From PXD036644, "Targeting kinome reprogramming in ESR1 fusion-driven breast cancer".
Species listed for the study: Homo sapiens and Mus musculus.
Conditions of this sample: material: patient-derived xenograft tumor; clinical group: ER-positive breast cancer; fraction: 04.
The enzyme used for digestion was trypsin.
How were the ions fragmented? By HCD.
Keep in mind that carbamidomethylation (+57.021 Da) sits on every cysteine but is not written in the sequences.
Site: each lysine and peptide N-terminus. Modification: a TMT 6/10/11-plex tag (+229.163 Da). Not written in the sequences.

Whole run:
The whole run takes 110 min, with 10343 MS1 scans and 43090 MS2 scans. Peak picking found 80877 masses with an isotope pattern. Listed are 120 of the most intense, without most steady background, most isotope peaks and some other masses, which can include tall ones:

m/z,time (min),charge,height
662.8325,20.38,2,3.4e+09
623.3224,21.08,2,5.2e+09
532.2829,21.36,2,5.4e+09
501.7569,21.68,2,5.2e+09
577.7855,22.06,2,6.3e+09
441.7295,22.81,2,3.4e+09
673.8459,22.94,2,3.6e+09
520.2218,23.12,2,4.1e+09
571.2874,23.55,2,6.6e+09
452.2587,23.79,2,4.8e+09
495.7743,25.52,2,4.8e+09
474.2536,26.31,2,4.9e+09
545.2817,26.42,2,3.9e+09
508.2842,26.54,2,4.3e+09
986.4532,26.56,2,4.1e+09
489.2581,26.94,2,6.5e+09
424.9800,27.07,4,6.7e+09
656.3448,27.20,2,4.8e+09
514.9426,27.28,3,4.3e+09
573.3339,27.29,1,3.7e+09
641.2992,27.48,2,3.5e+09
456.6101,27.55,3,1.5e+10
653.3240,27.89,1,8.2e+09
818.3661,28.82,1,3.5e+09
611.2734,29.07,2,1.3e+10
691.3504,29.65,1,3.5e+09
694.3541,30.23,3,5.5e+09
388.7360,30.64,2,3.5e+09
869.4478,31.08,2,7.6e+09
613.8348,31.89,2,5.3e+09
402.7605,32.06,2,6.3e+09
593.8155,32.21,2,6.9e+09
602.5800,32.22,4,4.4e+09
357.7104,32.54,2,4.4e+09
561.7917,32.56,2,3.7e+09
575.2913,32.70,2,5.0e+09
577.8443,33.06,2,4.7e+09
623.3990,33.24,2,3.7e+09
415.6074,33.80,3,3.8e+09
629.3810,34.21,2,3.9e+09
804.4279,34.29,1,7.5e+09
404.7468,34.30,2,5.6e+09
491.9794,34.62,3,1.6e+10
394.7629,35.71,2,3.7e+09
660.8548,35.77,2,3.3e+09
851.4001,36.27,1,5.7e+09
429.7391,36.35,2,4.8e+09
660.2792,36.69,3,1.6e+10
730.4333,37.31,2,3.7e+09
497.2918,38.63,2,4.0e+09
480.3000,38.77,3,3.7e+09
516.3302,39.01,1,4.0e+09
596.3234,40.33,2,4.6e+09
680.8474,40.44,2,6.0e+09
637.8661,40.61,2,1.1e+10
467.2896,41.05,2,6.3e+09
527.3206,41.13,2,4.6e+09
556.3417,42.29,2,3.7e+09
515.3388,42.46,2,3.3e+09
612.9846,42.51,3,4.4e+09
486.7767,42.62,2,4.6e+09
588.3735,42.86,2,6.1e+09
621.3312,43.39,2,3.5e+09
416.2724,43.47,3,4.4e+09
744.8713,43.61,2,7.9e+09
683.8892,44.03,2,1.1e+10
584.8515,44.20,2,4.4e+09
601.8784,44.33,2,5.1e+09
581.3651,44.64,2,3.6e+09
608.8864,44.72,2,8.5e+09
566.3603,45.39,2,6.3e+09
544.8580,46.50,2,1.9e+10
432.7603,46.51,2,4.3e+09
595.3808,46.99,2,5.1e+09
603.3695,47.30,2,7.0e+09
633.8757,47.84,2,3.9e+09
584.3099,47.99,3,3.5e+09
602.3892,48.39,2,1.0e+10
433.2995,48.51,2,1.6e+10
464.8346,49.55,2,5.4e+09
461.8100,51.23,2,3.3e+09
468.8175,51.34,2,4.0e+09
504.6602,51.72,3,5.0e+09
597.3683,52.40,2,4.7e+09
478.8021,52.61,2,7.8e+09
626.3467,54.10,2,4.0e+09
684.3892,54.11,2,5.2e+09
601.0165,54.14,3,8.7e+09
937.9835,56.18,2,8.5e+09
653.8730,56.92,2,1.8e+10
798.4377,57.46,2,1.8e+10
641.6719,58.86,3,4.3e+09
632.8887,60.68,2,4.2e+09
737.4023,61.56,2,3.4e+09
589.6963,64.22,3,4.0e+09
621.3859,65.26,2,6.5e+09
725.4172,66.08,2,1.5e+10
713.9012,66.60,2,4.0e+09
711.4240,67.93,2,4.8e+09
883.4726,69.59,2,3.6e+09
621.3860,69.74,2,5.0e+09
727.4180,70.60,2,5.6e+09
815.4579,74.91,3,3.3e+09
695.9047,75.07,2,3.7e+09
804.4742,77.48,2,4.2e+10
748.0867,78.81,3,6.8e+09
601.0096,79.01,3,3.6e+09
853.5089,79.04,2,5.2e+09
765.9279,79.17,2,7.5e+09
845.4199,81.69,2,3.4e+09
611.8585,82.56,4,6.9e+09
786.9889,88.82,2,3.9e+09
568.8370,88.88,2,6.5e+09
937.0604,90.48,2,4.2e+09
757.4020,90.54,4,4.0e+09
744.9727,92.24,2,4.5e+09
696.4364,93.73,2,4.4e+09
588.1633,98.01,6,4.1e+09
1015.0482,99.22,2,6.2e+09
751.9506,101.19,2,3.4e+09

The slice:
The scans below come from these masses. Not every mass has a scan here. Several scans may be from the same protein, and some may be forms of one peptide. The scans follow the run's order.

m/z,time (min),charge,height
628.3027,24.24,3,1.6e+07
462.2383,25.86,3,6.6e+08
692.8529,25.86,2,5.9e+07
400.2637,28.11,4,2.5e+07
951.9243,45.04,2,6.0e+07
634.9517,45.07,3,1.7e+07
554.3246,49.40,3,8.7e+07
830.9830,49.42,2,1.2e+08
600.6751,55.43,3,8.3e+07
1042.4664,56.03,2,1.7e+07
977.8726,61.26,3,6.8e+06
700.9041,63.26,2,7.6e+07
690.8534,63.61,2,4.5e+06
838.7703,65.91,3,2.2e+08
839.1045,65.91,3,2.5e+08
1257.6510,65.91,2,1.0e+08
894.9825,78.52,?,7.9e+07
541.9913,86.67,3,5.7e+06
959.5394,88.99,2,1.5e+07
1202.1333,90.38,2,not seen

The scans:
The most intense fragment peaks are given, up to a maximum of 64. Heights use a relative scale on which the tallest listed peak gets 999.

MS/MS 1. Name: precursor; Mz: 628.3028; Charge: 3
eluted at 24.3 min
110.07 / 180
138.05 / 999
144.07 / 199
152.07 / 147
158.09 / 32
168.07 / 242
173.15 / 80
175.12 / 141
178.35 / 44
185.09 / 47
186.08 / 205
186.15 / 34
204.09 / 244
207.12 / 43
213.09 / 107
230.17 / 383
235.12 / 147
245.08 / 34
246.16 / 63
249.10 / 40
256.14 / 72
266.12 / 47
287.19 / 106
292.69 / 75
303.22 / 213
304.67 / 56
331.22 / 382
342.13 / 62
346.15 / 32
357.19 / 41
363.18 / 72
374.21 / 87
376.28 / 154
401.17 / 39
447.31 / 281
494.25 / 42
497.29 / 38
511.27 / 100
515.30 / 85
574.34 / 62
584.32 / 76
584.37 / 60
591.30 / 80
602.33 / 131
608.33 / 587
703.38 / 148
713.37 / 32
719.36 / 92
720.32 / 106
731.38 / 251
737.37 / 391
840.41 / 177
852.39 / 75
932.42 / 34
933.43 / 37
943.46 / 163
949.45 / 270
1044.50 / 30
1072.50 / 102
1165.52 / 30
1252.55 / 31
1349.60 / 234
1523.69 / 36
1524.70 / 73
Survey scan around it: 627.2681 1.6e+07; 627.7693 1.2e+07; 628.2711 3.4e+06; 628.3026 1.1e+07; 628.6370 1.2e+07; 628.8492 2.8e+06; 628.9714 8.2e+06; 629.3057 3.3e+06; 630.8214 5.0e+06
Peptide call: TPSSEPDEPHQAR, carrying O-linked sugar of composition HexNAc1 (+203.079 Da) at an undetermined site [90%]
Marked peaks: imm. H at 110.07, HexNAc fragment at 138.05, HexNAc fragment at 144.07, y1-NH3 at 158.09, HexNAc-2H2O at 168.07, y1 at 175.12, PS internal at 185.09, HexNAc-H2O at 186.08, HexNAc at 204.09, PH-CO internal at 207.12, PD internal at 213.09, tag ion at 230.17, PH internal at 235.12, DE internal at 245.08, y2 at 246.16, y4^2+ at 256.14, HQ internal at 266.12, a1 at 303.22, y5^2+ at 304.67, b1 at 331.22, EPD internal at 342.13, y3-NH3 at 357.19, PHQ internal at 363.18, y3 at 374.21, PSSE internal at 401.17, y4-NH3 at 494.25, b3-H2O at 497.29, y4 at 511.27, b3 at 515.30, a4 at 574.34, b4-H2O at 584.32, y5-NH3 at 591.30, b4 at 602.33, y5 at 608.33, a5 at 703.38, b5-H2O at 713.37, y6-H2O at 719.36, b5 at 731.38, y6 at 737.37, Y0^2+ at 840.41, y7 at 852.39, y8-NH3 at 932.42, y8-NH3 13C at 933.43, b7 at 943.46, y8 at 949.45, a8 at 1044.50, b8 at 1072.50, y10 at 1165.52, y11 at 1252.55, y12 at 1349.60

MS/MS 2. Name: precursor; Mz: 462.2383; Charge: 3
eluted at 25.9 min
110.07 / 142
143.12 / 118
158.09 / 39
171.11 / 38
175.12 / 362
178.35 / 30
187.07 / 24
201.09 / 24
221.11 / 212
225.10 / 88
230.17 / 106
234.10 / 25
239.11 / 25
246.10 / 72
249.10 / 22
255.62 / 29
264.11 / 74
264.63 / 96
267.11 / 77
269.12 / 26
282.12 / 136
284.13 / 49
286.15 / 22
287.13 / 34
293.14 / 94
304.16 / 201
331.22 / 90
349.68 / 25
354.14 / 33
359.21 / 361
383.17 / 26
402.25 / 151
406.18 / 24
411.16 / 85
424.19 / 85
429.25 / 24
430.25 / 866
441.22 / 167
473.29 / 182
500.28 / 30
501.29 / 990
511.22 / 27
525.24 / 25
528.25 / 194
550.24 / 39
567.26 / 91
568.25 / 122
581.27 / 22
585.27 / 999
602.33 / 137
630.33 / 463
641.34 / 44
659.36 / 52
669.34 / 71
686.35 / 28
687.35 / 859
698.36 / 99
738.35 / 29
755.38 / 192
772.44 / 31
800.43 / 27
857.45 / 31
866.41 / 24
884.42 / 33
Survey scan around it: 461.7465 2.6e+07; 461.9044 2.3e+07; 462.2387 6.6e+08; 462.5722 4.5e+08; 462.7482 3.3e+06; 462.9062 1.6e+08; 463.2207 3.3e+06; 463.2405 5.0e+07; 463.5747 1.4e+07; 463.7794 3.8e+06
Peptide call: EAAEGLGSHER [99%]
Marked peaks: imm. H at 110.07, GL-CO internal at 143.12, y1-NH3 at 158.09, GL internal at 171.11, y1 at 175.12, EG internal at 187.07, AE internal at 201.09, y3^2+ at 221.11, SH internal at 225.10, tag ion at 230.17, HE-CO internal at 239.11, HE-H2O internal at 249.10, y4-H2O^2+ at 255.62, GSH-H2O internal at 264.11, y4^2+ at 264.63, HE internal at 267.11, GSH internal at 282.12, y5-H2O^2+ at 284.13, y2-H2O at 286.15, y2-NH3 at 287.13, y5^2+ at 293.14, y2 at 304.16, a1 at 331.22, y6^2+ at 349.68, SHE internal at 354.14, b1 at 359.21, a2 at 402.25, GSHE internal at 411.16, y3-NH3 at 424.19, b2 at 430.25, y3 at 441.22, a3 at 473.29, b3 at 501.29, y4-NH3 at 511.22, y4 at 528.25, y5-H2O at 567.26, y5-NH3 at 568.25, y5 at 585.27, a4 at 602.33, b4 at 630.33, a5 at 659.36, b5-H2O at 669.34, b5 at 687.35, y6 at 698.36, y7-NH3 at 738.35, y7 at 755.38, a6 at 772.44, b6 at 800.43, b7 at 857.45, y8-H2O at 866.41, y8 at 884.42

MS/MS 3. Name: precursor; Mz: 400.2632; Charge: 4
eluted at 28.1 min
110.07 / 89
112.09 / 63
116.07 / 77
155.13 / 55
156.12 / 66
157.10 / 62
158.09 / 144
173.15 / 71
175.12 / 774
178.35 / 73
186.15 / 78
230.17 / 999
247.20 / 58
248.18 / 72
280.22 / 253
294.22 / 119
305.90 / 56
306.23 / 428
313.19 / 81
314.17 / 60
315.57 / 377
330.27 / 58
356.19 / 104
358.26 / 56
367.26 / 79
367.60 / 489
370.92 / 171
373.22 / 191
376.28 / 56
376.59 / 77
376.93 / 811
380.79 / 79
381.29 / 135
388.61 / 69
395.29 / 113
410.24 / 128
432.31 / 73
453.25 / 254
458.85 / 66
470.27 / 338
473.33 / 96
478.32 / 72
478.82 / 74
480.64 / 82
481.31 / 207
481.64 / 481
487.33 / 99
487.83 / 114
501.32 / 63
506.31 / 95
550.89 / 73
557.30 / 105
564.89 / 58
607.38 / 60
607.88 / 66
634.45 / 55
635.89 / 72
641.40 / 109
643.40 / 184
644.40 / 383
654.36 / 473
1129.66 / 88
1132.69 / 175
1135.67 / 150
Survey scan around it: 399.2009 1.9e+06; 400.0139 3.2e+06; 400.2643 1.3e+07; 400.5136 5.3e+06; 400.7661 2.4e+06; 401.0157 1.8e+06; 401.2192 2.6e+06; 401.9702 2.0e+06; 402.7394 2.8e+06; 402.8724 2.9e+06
Peptide call: KKPSPPTR [99%]
Marked peaks: imm. R-NH3 at 112.09, y1-NH3 at 158.09, y1 at 175.12, tag ion at 230.17, b1^2+ at 294.22, b2^3+ at 315.57, y3-NH3 at 356.19, y3 at 373.22, b4^3+ at 376.93, y4-NH3 at 453.25, y4 at 470.27, y7^2+ at 506.31, y5 at 557.30, b4^2+ at 564.89, y6 at 654.36

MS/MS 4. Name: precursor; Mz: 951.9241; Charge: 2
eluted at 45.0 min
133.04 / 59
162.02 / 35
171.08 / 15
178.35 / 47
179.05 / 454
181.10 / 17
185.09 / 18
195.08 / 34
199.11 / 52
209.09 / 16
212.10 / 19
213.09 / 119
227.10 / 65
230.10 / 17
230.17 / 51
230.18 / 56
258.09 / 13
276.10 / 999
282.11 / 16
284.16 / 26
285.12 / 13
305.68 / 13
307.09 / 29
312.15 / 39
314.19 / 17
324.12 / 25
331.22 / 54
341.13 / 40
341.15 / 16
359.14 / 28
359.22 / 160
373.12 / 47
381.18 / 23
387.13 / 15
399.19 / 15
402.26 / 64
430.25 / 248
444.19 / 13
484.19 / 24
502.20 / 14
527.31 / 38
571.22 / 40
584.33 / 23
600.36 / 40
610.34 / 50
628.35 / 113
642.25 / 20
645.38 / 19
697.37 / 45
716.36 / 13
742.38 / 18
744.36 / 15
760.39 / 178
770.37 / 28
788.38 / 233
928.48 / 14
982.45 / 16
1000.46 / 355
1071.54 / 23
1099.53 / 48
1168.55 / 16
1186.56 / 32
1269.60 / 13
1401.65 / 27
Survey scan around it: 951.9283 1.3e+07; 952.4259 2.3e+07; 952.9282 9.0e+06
Peptide call: EAPTCPDVSTNPEPC [99%]
Marked peaks: imm. C(cam) at 133.04, y1 at 179.05, PT-H2O internal at 181.10, PD-CO internal at 185.09, PT internal at 199.11, PE-H2O internal at 209.09, NP internal at 212.10, PD internal at 213.09, PE internal at 227.10, tag ion at 230.17, y2-H2O at 258.09, y2 at 276.10, PDV internal at 312.15, a1 at 331.22, PTC-H2O internal at 341.13, NPE internal at 341.15, PTC internal at 359.14, b1 at 359.22, CPD internal at 373.12, y3-H2O at 387.13, PDVS internal at 399.19, a2 at 402.26, b2 at 430.25, y4-H2O at 484.19, y4 at 502.20, b3 at 527.31, PTCPD internal at 571.22, a4 at 600.36, b4-H2O at 610.34, b4 at 628.35, a5 at 760.39, b5-H2O at 770.37, b5 at 788.38, b7-H2O at 982.45, b7 at 1000.46, a8 at 1071.54, b8 at 1099.53, b9-H2O at 1168.55, b9 at 1186.56, b10-H2O at 1269.60, b11 at 1401.65

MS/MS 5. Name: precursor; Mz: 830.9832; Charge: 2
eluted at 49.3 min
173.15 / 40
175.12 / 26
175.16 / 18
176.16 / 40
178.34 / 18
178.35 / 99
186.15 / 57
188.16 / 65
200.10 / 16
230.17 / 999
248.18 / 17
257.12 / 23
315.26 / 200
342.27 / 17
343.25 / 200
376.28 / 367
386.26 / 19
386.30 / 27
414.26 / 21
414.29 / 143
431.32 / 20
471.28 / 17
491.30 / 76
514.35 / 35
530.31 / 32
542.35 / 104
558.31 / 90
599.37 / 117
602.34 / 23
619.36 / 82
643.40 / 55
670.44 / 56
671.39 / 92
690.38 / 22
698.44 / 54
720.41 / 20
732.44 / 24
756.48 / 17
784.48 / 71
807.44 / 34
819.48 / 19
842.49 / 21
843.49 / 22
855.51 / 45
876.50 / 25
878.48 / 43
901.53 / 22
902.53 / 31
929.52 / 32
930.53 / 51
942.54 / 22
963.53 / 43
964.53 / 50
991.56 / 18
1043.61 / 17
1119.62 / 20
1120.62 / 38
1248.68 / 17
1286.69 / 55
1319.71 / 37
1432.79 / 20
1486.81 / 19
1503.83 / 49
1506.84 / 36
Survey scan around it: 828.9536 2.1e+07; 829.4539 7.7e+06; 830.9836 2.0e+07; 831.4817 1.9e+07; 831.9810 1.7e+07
Peptide call: IAQGVSGSIQDK [99%]
Marked peaks: tag ion at 230.17, AQG internal at 257.12, a1 at 315.26, b1 at 343.25, y1 at 376.28, a2 at 386.30, b2 at 414.29, y2 at 491.30, a3 at 514.35, b3 at 542.35, b4 at 599.37, y3-NH3 at 602.34, y3 at 619.36, a5 at 670.44, b5 at 698.44, y4 at 732.44, y5 at 819.48, b7 at 842.49, b7 13C at 843.49, y6 at 876.50, a8 at 901.53, b8 at 929.52, y7 at 963.53, y7 13C at 964.53, y9 at 1119.62

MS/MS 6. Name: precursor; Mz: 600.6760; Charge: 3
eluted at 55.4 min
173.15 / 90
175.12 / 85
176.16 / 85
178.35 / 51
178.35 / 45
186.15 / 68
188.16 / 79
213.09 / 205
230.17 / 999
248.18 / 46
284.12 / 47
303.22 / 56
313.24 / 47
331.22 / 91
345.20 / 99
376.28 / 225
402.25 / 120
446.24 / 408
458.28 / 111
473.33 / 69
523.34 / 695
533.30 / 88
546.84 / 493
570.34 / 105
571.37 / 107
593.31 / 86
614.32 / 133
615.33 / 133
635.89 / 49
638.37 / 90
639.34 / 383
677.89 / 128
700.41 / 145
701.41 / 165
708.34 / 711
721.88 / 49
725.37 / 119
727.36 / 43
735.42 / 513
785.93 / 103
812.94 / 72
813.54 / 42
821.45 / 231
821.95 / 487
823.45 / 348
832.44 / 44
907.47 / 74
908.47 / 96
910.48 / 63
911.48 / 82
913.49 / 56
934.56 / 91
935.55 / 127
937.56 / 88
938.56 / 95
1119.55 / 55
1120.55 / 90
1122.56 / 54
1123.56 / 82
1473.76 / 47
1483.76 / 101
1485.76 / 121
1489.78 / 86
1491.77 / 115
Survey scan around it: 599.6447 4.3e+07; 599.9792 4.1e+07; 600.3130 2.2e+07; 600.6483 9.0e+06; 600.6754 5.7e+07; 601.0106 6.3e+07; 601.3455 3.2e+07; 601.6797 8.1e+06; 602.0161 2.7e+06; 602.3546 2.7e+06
Peptide call: TDFDKPDFK [99%]
Marked peaks: tag ion at 230.17, a1 at 303.22, b1 at 331.22, y1 at 376.28, b2 at 446.24, y2 at 523.34, b5^2+ at 533.30, y5^2+ at 546.84, DKP internal at 570.34, b3 at 593.31, y3 at 638.37, b7^2+ at 639.34, y7^2+ at 677.89, b4 at 708.34, y4 at 735.42

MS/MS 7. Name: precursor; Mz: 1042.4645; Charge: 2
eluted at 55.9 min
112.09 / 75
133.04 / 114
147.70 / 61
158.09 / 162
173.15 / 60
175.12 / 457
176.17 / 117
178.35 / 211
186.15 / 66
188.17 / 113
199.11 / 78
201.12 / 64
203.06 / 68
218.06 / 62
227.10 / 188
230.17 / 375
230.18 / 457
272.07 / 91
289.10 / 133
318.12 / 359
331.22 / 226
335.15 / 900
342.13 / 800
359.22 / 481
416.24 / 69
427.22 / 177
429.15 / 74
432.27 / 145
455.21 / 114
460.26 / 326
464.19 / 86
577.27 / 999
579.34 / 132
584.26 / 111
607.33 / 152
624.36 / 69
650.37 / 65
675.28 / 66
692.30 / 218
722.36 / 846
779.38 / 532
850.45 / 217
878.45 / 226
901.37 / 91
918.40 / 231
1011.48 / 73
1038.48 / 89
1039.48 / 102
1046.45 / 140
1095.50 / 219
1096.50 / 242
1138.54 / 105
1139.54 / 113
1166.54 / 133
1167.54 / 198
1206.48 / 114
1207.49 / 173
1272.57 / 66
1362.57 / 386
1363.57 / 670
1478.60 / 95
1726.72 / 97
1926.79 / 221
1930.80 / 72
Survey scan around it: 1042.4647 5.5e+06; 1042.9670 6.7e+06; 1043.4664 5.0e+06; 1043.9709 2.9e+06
Peptide call: ETFDGVCGAPEDIECR [99%]
Marked peaks: imm. R-NH3 at 112.09, imm. C(cam) at 133.04, y1-NH3 at 158.09, y1 at 175.12, PE-CO internal at 199.11, CG internal at 218.06, PE internal at 227.10, tag ion at 230.17, CGA internal at 289.10, y2-NH3 at 318.12, a1 at 331.22, y2 at 335.15, PED internal at 342.13, b1 at 359.22, a2 at 432.27, PEDI internal at 455.21, b2 at 460.26, y3 at 464.19, y4 at 577.27, a3 at 579.34, PEDIE internal at 584.26, b3 at 607.33, y5-NH3 at 675.28, y5 at 692.30, b4 at 722.36, b5 at 779.38, a6 at 850.45, b6 at 878.45, y7-NH3 at 901.37, y7 at 918.40, b7 at 1038.48, b7 13C at 1039.48, y9 at 1046.45, b8 at 1095.50, b8 13C at 1096.50, a9 at 1138.54, a9 13C at 1139.54, b9 at 1166.54, y10 at 1206.48, y12 at 1362.57

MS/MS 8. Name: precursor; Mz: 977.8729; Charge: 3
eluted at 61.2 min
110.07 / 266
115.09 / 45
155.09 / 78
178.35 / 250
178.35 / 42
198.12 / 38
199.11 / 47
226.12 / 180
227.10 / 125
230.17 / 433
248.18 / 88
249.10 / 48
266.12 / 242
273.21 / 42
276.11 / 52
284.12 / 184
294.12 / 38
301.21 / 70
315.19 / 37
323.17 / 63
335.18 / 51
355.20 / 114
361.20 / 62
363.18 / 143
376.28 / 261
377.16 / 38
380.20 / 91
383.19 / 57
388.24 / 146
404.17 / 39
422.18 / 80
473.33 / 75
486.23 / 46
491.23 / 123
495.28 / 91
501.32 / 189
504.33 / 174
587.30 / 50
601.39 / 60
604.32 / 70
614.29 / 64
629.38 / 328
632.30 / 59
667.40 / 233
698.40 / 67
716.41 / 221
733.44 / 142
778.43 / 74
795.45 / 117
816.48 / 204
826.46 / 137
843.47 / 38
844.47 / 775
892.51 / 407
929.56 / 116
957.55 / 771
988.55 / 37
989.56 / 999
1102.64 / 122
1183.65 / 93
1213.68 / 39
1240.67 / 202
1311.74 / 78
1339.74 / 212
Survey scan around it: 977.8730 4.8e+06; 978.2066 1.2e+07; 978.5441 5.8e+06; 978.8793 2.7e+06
Peptide call: ASLQSQLPEGVPQHQLPPQYQK [99%]
Marked peaks: imm. H at 110.07, PQ-CO internal at 198.12, PE-CO internal at 199.11, PQ internal at 226.12, PE internal at 227.10, tag ion at 230.17, QH internal at 266.12, a1 at 273.21, PEG internal at 284.12, b1 at 301.21, PPQ internal at 323.17, PQH internal at 363.18, y1 at 376.28, PEGV internal at 383.19, b2 at 388.24, a3 at 473.33, PPQY internal at 486.23, PQHQ internal at 491.23, y6^2+ at 495.28, b3 at 501.32, y2 at 504.33, a4 at 601.39, PQHQL internal at 604.32, PPQYQ internal at 614.29, b4 at 629.38, y3 at 667.40, b5-H2O at 698.40, b5 at 716.41, y4-NH3 at 778.43, y4 at 795.45, a6 at 816.48, b6-H2O at 826.46, b6 at 844.47, y5 at 892.51, a7 at 929.56, b7 at 957.55, y6 at 989.56, y7 at 1102.64, b9 at 1183.65, y8-NH3 at 1213.68, b10 at 1240.67, a11 at 1311.74, b11 at 1339.74

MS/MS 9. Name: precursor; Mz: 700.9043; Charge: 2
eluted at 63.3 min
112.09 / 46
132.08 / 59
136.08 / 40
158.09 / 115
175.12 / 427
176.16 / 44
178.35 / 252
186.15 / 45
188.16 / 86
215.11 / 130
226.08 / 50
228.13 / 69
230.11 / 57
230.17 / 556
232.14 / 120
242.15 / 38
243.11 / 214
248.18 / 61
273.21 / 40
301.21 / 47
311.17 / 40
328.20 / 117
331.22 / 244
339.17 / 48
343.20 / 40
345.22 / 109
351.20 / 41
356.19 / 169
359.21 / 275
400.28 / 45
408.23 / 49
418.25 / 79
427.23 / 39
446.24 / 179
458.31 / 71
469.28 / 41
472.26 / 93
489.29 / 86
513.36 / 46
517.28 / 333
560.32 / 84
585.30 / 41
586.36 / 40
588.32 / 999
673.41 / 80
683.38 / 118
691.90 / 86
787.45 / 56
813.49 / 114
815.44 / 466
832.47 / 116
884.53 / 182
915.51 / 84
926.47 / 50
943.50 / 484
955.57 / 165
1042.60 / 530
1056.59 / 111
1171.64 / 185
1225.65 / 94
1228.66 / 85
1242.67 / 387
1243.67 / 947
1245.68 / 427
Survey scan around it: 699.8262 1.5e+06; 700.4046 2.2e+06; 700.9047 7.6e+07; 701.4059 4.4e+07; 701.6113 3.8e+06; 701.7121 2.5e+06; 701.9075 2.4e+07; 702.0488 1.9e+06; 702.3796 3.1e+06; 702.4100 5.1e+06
Peptide call: ESAAINQILGR [99%]
Marked peaks: imm. R-NH3 at 112.09, y1-NH3 at 158.09, y1 at 175.12, y2-NH3 at 215.11, IN internal at 228.13, SAA internal at 230.11, tag ion at 230.17, y2 at 232.14, QI internal at 242.15, NQ internal at 243.11, y3-NH3 at 328.20, a1 at 331.22, SAAI internal at 343.20, y3 at 345.22, INQ internal at 356.19, b1 at 359.21, a2 at 418.25, AINQ internal at 427.23, b2 at 446.24, y4 at 458.31, INQI internal at 469.28, a3 at 489.29, b3 at 517.28, a4 at 560.32, y5 at 586.36, b4 at 588.32, parent-H2O^2+ at 691.90, a6 at 787.45, y7 at 813.49, b6 at 815.44, y8 at 884.53, a7 at 915.51, b7-NH3 at 926.47, b7 at 943.50, y9 at 955.57, y10 at 1042.60, b8 at 1056.59

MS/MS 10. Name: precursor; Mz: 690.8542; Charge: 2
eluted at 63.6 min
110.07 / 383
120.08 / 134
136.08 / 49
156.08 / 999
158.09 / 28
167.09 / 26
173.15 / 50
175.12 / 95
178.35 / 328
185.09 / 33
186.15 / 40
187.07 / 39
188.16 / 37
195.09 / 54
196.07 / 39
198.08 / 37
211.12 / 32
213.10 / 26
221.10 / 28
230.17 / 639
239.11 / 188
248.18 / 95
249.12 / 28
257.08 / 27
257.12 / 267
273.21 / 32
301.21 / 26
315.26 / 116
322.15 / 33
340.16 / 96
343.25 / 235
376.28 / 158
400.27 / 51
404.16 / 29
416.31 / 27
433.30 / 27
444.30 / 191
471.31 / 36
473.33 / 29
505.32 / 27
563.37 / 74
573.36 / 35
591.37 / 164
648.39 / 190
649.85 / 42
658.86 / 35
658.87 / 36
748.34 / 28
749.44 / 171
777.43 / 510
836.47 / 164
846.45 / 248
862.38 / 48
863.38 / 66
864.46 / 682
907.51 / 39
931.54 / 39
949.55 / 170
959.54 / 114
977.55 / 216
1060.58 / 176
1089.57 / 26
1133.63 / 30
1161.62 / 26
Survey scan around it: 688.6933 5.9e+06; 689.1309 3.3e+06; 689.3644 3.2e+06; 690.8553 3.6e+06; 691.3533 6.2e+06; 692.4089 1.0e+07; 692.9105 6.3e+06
Peptide call: LTFGESLM(ox)TH [99%]
Marked peaks: imm. H at 110.07, imm. F at 120.08, y1 at 156.08, GE internal at 187.07, tag ion at 230.17, y2-H2O at 239.11, TF internal at 249.12, y2 at 257.12, a1 at 315.26, y3-CH4SO at 340.16, b1 at 343.25, y3 at 404.16, a2 at 416.31, b2 at 444.30, a3 at 563.37, b3-H2O at 573.36, b3 at 591.37, b4 at 648.39, a5 at 749.44, b5 at 777.43, a6 at 836.47, b6-H2O at 846.45, b6 at 864.46, a7 at 949.55, b7-H2O at 959.54, b7 at 977.55, b8-CH4SO at 1060.58

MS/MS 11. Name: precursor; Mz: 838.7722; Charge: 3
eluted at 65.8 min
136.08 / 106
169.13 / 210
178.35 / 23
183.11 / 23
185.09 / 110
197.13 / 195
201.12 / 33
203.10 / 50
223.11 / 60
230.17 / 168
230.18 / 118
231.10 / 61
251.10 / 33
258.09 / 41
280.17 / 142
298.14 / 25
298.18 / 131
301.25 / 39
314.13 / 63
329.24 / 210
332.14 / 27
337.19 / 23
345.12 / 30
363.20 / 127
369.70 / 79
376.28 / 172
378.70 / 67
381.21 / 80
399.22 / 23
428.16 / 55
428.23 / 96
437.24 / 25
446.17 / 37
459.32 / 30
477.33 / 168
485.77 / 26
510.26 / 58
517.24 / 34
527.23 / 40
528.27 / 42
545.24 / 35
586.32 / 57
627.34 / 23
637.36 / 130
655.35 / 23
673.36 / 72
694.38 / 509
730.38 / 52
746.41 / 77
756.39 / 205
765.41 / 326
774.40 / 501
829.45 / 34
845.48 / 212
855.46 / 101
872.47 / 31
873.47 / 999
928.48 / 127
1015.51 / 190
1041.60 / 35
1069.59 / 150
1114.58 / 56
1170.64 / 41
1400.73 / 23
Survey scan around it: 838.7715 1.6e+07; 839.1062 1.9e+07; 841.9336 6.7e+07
Peptide call: VPCSTVPVTTEVSYAGCTK [99%]
Marked peaks: imm. Y at 136.08, VP-CO internal at 169.13, TV-H2O internal at 183.11, TT-H2O internal at 185.09, VP internal at 197.13, TV internal at 201.12, TT internal at 203.10, SY-CO internal at 223.11, tag ion at 230.17, TE internal at 231.10, SY internal at 251.10, PC internal at 258.09, TVP-H2O internal at 280.17, TVP internal at 298.18, TTE-H2O internal at 314.13, b1 at 329.24, TTE internal at 332.14, PCS internal at 345.12, y1 at 376.28, PVTT internal at 399.22, PCST internal at 446.17, y2-H2O at 459.32, y2 at 477.33, PVTTE internal at 528.27, PCSTV internal at 545.24, b3 at 586.32, PVTTEV internal at 627.34, y3 at 637.36, b4-H2O at 655.35, b4 at 673.36, y4 at 694.38, a5 at 746.41, b5-H2O at 756.39, y5 at 765.41, b5 at 774.40, a6 at 845.48, b6-H2O at 855.46, b6 at 873.47, y6 at 928.48, y7 at 1015.51, a8 at 1041.60, b8 at 1069.59, y8 at 1114.58, b9 at 1170.64, b11 at 1400.73

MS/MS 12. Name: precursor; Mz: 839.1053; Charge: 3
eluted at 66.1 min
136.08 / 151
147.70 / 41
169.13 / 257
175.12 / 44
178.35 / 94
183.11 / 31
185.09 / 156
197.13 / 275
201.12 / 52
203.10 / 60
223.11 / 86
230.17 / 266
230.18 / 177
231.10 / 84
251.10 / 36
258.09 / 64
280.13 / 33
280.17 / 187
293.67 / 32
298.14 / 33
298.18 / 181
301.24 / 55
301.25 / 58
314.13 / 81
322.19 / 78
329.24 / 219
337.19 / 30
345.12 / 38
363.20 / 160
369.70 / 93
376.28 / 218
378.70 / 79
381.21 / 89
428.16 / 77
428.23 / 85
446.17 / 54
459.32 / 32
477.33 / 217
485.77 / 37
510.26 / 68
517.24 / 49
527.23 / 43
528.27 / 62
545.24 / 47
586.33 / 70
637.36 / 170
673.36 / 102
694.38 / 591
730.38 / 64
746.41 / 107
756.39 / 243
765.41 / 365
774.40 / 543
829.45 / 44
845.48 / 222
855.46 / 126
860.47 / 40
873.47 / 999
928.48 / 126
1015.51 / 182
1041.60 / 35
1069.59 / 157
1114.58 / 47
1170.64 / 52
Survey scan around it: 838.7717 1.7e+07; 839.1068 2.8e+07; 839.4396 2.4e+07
Peptide call: VPCSTVPVTTEVSYAGCTK isolated at M+1 [99%]
Marked peaks: imm. Y at 136.08, VP-CO internal at 169.13, TV-H2O internal at 183.11, TT-H2O internal at 185.09, VP internal at 197.13, TV internal at 201.12, TT internal at 203.10, SY-CO internal at 223.11, tag ion at 230.17, TE internal at 231.10, SY internal at 251.10, PC internal at 258.09, TVP-H2O internal at 280.17, TVP internal at 298.18, a1 at 301.24, b1 at 329.24, PCS internal at 345.12, y1 at 376.28, PCST internal at 446.17, y2-H2O at 459.32, y2 at 477.33, PVTTE internal at 528.27, PCSTV internal at 545.24, b3 at 586.33, y3 at 637.36, b4 at 673.36, y4 at 694.38, a5 at 746.41, b5-H2O at 756.39, y5 at 765.41, b5 at 774.40, a6 at 845.48, b6-H2O at 855.46, b6 at 873.47, y6 at 928.48, y7 at 1015.51, a8 at 1041.60, b8 at 1069.59, y8 at 1114.58, b9 at 1170.64

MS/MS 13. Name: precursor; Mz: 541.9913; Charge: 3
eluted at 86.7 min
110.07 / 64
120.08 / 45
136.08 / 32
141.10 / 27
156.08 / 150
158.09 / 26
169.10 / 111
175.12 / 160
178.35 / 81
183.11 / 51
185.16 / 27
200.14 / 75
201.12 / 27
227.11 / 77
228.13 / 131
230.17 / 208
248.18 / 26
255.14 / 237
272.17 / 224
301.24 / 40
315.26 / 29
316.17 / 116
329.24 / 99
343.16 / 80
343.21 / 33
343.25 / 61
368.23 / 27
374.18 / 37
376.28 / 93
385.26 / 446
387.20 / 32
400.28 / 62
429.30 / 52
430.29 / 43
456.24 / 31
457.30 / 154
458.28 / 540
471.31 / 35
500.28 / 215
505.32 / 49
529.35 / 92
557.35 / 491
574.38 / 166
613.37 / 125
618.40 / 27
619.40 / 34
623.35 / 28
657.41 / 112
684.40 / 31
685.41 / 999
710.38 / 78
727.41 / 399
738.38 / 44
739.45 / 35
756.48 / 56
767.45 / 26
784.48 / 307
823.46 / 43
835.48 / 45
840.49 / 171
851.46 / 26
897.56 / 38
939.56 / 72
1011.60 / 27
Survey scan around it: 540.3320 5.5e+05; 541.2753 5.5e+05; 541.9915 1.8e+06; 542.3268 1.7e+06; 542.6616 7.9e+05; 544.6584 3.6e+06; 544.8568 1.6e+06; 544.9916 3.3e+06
Peptide call: VEVQVLNIDIPR [99%]
Marked peaks: y1-NH3 at 158.09, y1 at 175.12, VQ-CO internal at 200.14, VQ internal at 228.13, tag ion at 230.17, y2-NH3 at 255.14, y2 at 272.17, a1 at 301.24, b1 at 329.24, NID internal at 343.16, y3-NH3 at 368.23, y3 at 385.26, a2 at 430.29, EVQV internal at 456.24, b2 at 458.28, y4 at 500.28, a3 at 529.35, b3 at 557.35, y5 at 613.37, a4 at 657.41, b4 at 685.41, y6-NH3 at 710.38, y6 at 727.41, a5 at 756.48, b5-NH3 at 767.45, b5 at 784.48, y7-NH3 at 823.46, y7 at 840.49, b6 at 897.56, y8 at 939.56, b7 at 1011.60

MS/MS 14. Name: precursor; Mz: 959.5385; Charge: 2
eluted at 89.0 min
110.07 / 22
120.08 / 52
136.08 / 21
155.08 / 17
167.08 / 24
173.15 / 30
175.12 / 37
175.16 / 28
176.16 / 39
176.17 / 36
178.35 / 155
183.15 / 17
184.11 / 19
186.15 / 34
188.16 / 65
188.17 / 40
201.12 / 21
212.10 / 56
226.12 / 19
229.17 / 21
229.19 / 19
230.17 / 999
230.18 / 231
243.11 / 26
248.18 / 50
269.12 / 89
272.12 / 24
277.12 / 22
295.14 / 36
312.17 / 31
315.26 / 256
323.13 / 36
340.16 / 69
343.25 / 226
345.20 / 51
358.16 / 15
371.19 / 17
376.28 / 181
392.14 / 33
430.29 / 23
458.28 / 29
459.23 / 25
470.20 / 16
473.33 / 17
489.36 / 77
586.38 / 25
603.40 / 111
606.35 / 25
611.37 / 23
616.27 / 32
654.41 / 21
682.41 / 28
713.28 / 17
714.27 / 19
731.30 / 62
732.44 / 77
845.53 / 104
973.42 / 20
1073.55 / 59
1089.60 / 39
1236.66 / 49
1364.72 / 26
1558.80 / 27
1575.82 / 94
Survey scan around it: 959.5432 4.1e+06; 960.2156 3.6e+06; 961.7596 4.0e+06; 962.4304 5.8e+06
Peptide call: IPNGAFEDLENLK [99%]
Marked peaks: imm. F at 120.08, tag ion at 230.17, NGA internal at 243.11, PNG internal at 269.12, a1 at 315.26, PNGA internal at 340.16, b1 at 343.25, EDL internal at 358.16, y1 at 376.28, FED internal at 392.14, y2 at 489.36, y3-NH3 at 586.38, y3 at 603.40, b4 at 611.37, PNGAFE internal at 616.27, a5 at 654.41, b5 at 682.41, y4 at 732.44, y5 at 845.53, b8 at 1073.55, y7 at 1089.60, y8 at 1236.66, y10 at 1364.72, y12-NH3 at 1558.80, y12 at 1575.82

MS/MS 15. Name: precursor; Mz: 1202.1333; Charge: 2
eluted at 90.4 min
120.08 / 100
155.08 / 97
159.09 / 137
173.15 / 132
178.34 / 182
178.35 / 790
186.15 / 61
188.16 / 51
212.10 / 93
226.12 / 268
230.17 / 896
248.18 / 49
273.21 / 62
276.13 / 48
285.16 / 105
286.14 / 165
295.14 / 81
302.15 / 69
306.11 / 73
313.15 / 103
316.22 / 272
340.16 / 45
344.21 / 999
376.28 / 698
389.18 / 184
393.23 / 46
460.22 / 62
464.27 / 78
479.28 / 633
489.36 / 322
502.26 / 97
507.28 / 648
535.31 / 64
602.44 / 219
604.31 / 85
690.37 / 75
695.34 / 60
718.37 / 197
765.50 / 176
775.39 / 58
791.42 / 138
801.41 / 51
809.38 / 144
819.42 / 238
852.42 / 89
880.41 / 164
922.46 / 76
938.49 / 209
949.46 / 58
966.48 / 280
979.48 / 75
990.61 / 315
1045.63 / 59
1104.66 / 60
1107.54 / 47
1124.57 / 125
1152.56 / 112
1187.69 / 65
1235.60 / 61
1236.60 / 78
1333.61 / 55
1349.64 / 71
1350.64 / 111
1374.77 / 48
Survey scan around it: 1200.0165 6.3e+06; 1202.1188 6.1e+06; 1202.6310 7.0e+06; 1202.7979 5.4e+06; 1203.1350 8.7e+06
Peptide call: NYPNTFWM(ox)NPQYLIK [99%]
Marked peaks: imm. F at 120.08, imm. W at 159.09, PN internal at 212.10, PQ internal at 226.12, tag ion at 230.17, PNT-H2O internal at 295.14, PNT internal at 313.15, a1 at 316.22, NPQ internal at 340.16, b1 at 344.21, y1 at 376.28, PQY internal at 389.18, PNTF internal at 460.22, a2 at 479.28, y2 at 489.36, PQYL internal at 502.26, b2 at 507.28, y3 at 602.44, a4 at 690.37, b4 at 718.37, y4 at 765.50, a5 at 791.42, b5-H2O at 801.41, b5 at 819.42, a6 at 938.49, b6-NH3 at 949.46, b6 at 966.48, y6 at 990.61, y7 at 1104.66, a7 at 1124.57, b7 at 1152.56, y8-CH4SO at 1187.69, b8-CH4SO at 1235.60, b8-CH4SO 13C at 1236.60, b9-CH4SO at 1349.64, b9-CH4SO 13C at 1350.64

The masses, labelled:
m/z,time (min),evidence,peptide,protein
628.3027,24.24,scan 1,"TPSSEPDEPHQAR plus O-linked sugar of composition HexNAc1 (+203.079 Da), site not determined",NHSL2
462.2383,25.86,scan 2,EAAEGLGSHER,Capn2
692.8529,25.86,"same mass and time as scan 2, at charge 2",EAAEGLGSHER,Capn2
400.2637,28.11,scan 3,KKPSPPTR,NHSL2
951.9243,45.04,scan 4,EAPTCPDVSTNPEPC,MUC2
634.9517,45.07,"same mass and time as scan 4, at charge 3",EAPTCPDVSTNPEPC,MUC2
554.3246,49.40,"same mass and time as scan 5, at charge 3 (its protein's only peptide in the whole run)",IAQGVSGSIQDK,IMPDH1 (rests on one peptide)
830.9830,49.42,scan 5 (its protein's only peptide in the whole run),IAQGVSGSIQDK,IMPDH1 (rests on one peptide)
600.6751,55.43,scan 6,TDFDKPDFK,SRBD1
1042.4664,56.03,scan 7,ETFDGVCGAPEDIECR,MUC2
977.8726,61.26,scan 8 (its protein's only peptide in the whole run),ASLQSQLPEGVPQHQLPPQYQK,TAB1 (rests on one peptide)
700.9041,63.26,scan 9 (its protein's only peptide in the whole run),ESAAINQILGR,LEF1 (or a close relative) (rests on one peptide)
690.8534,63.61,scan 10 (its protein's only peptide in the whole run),LTFGESLM(ox)TH,BLMH (rests on one peptide)
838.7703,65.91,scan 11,VPCSTVPVTTEVSYAGCTK,MUC2
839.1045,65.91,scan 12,VPCSTVPVTTEVSYAGCTK isolated at M+1,MUC2
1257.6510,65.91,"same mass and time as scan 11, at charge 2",VPCSTVPVTTEVSYAGCTK,MUC2
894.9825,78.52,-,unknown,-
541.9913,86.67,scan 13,VEVQVLNIDIPR,SRBD1
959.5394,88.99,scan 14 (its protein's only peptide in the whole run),IPNGAFEDLENLK,Pxdn (rests on one peptide)
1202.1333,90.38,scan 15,NYPNTFWM(ox)NPQYLIK,Capn2

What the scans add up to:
- Scans 1 and 3: 2 peptides of NHS-like protein 2 (NHSL2, Q5HYW2, Homo sapiens). These scans cover residues 347-359 and 566-573 of its 1225 residues.
- Scans 2 and 15: 2 peptides of Calpain-2 catalytic subunit (Capn2, O08529, Mus musculus). These scans cover residues 13-23 and 376-390 of its 700 residues.
- Scans 4, 7, 11 and 12: 3 peptides of Mucin-2 (MUC2, Q02817, Homo sapiens). These scans cover residues 1023-1037, 1324-1339 and 5183-5201 of its 5289 residues.
- Scans 6 and 13: 2 peptides of S1 RNA-binding domain-containing protein 1 (SRBD1, Q8N5C6, Homo sapiens). These scans cover residues 899-907 and 973-984 of its 995 residues.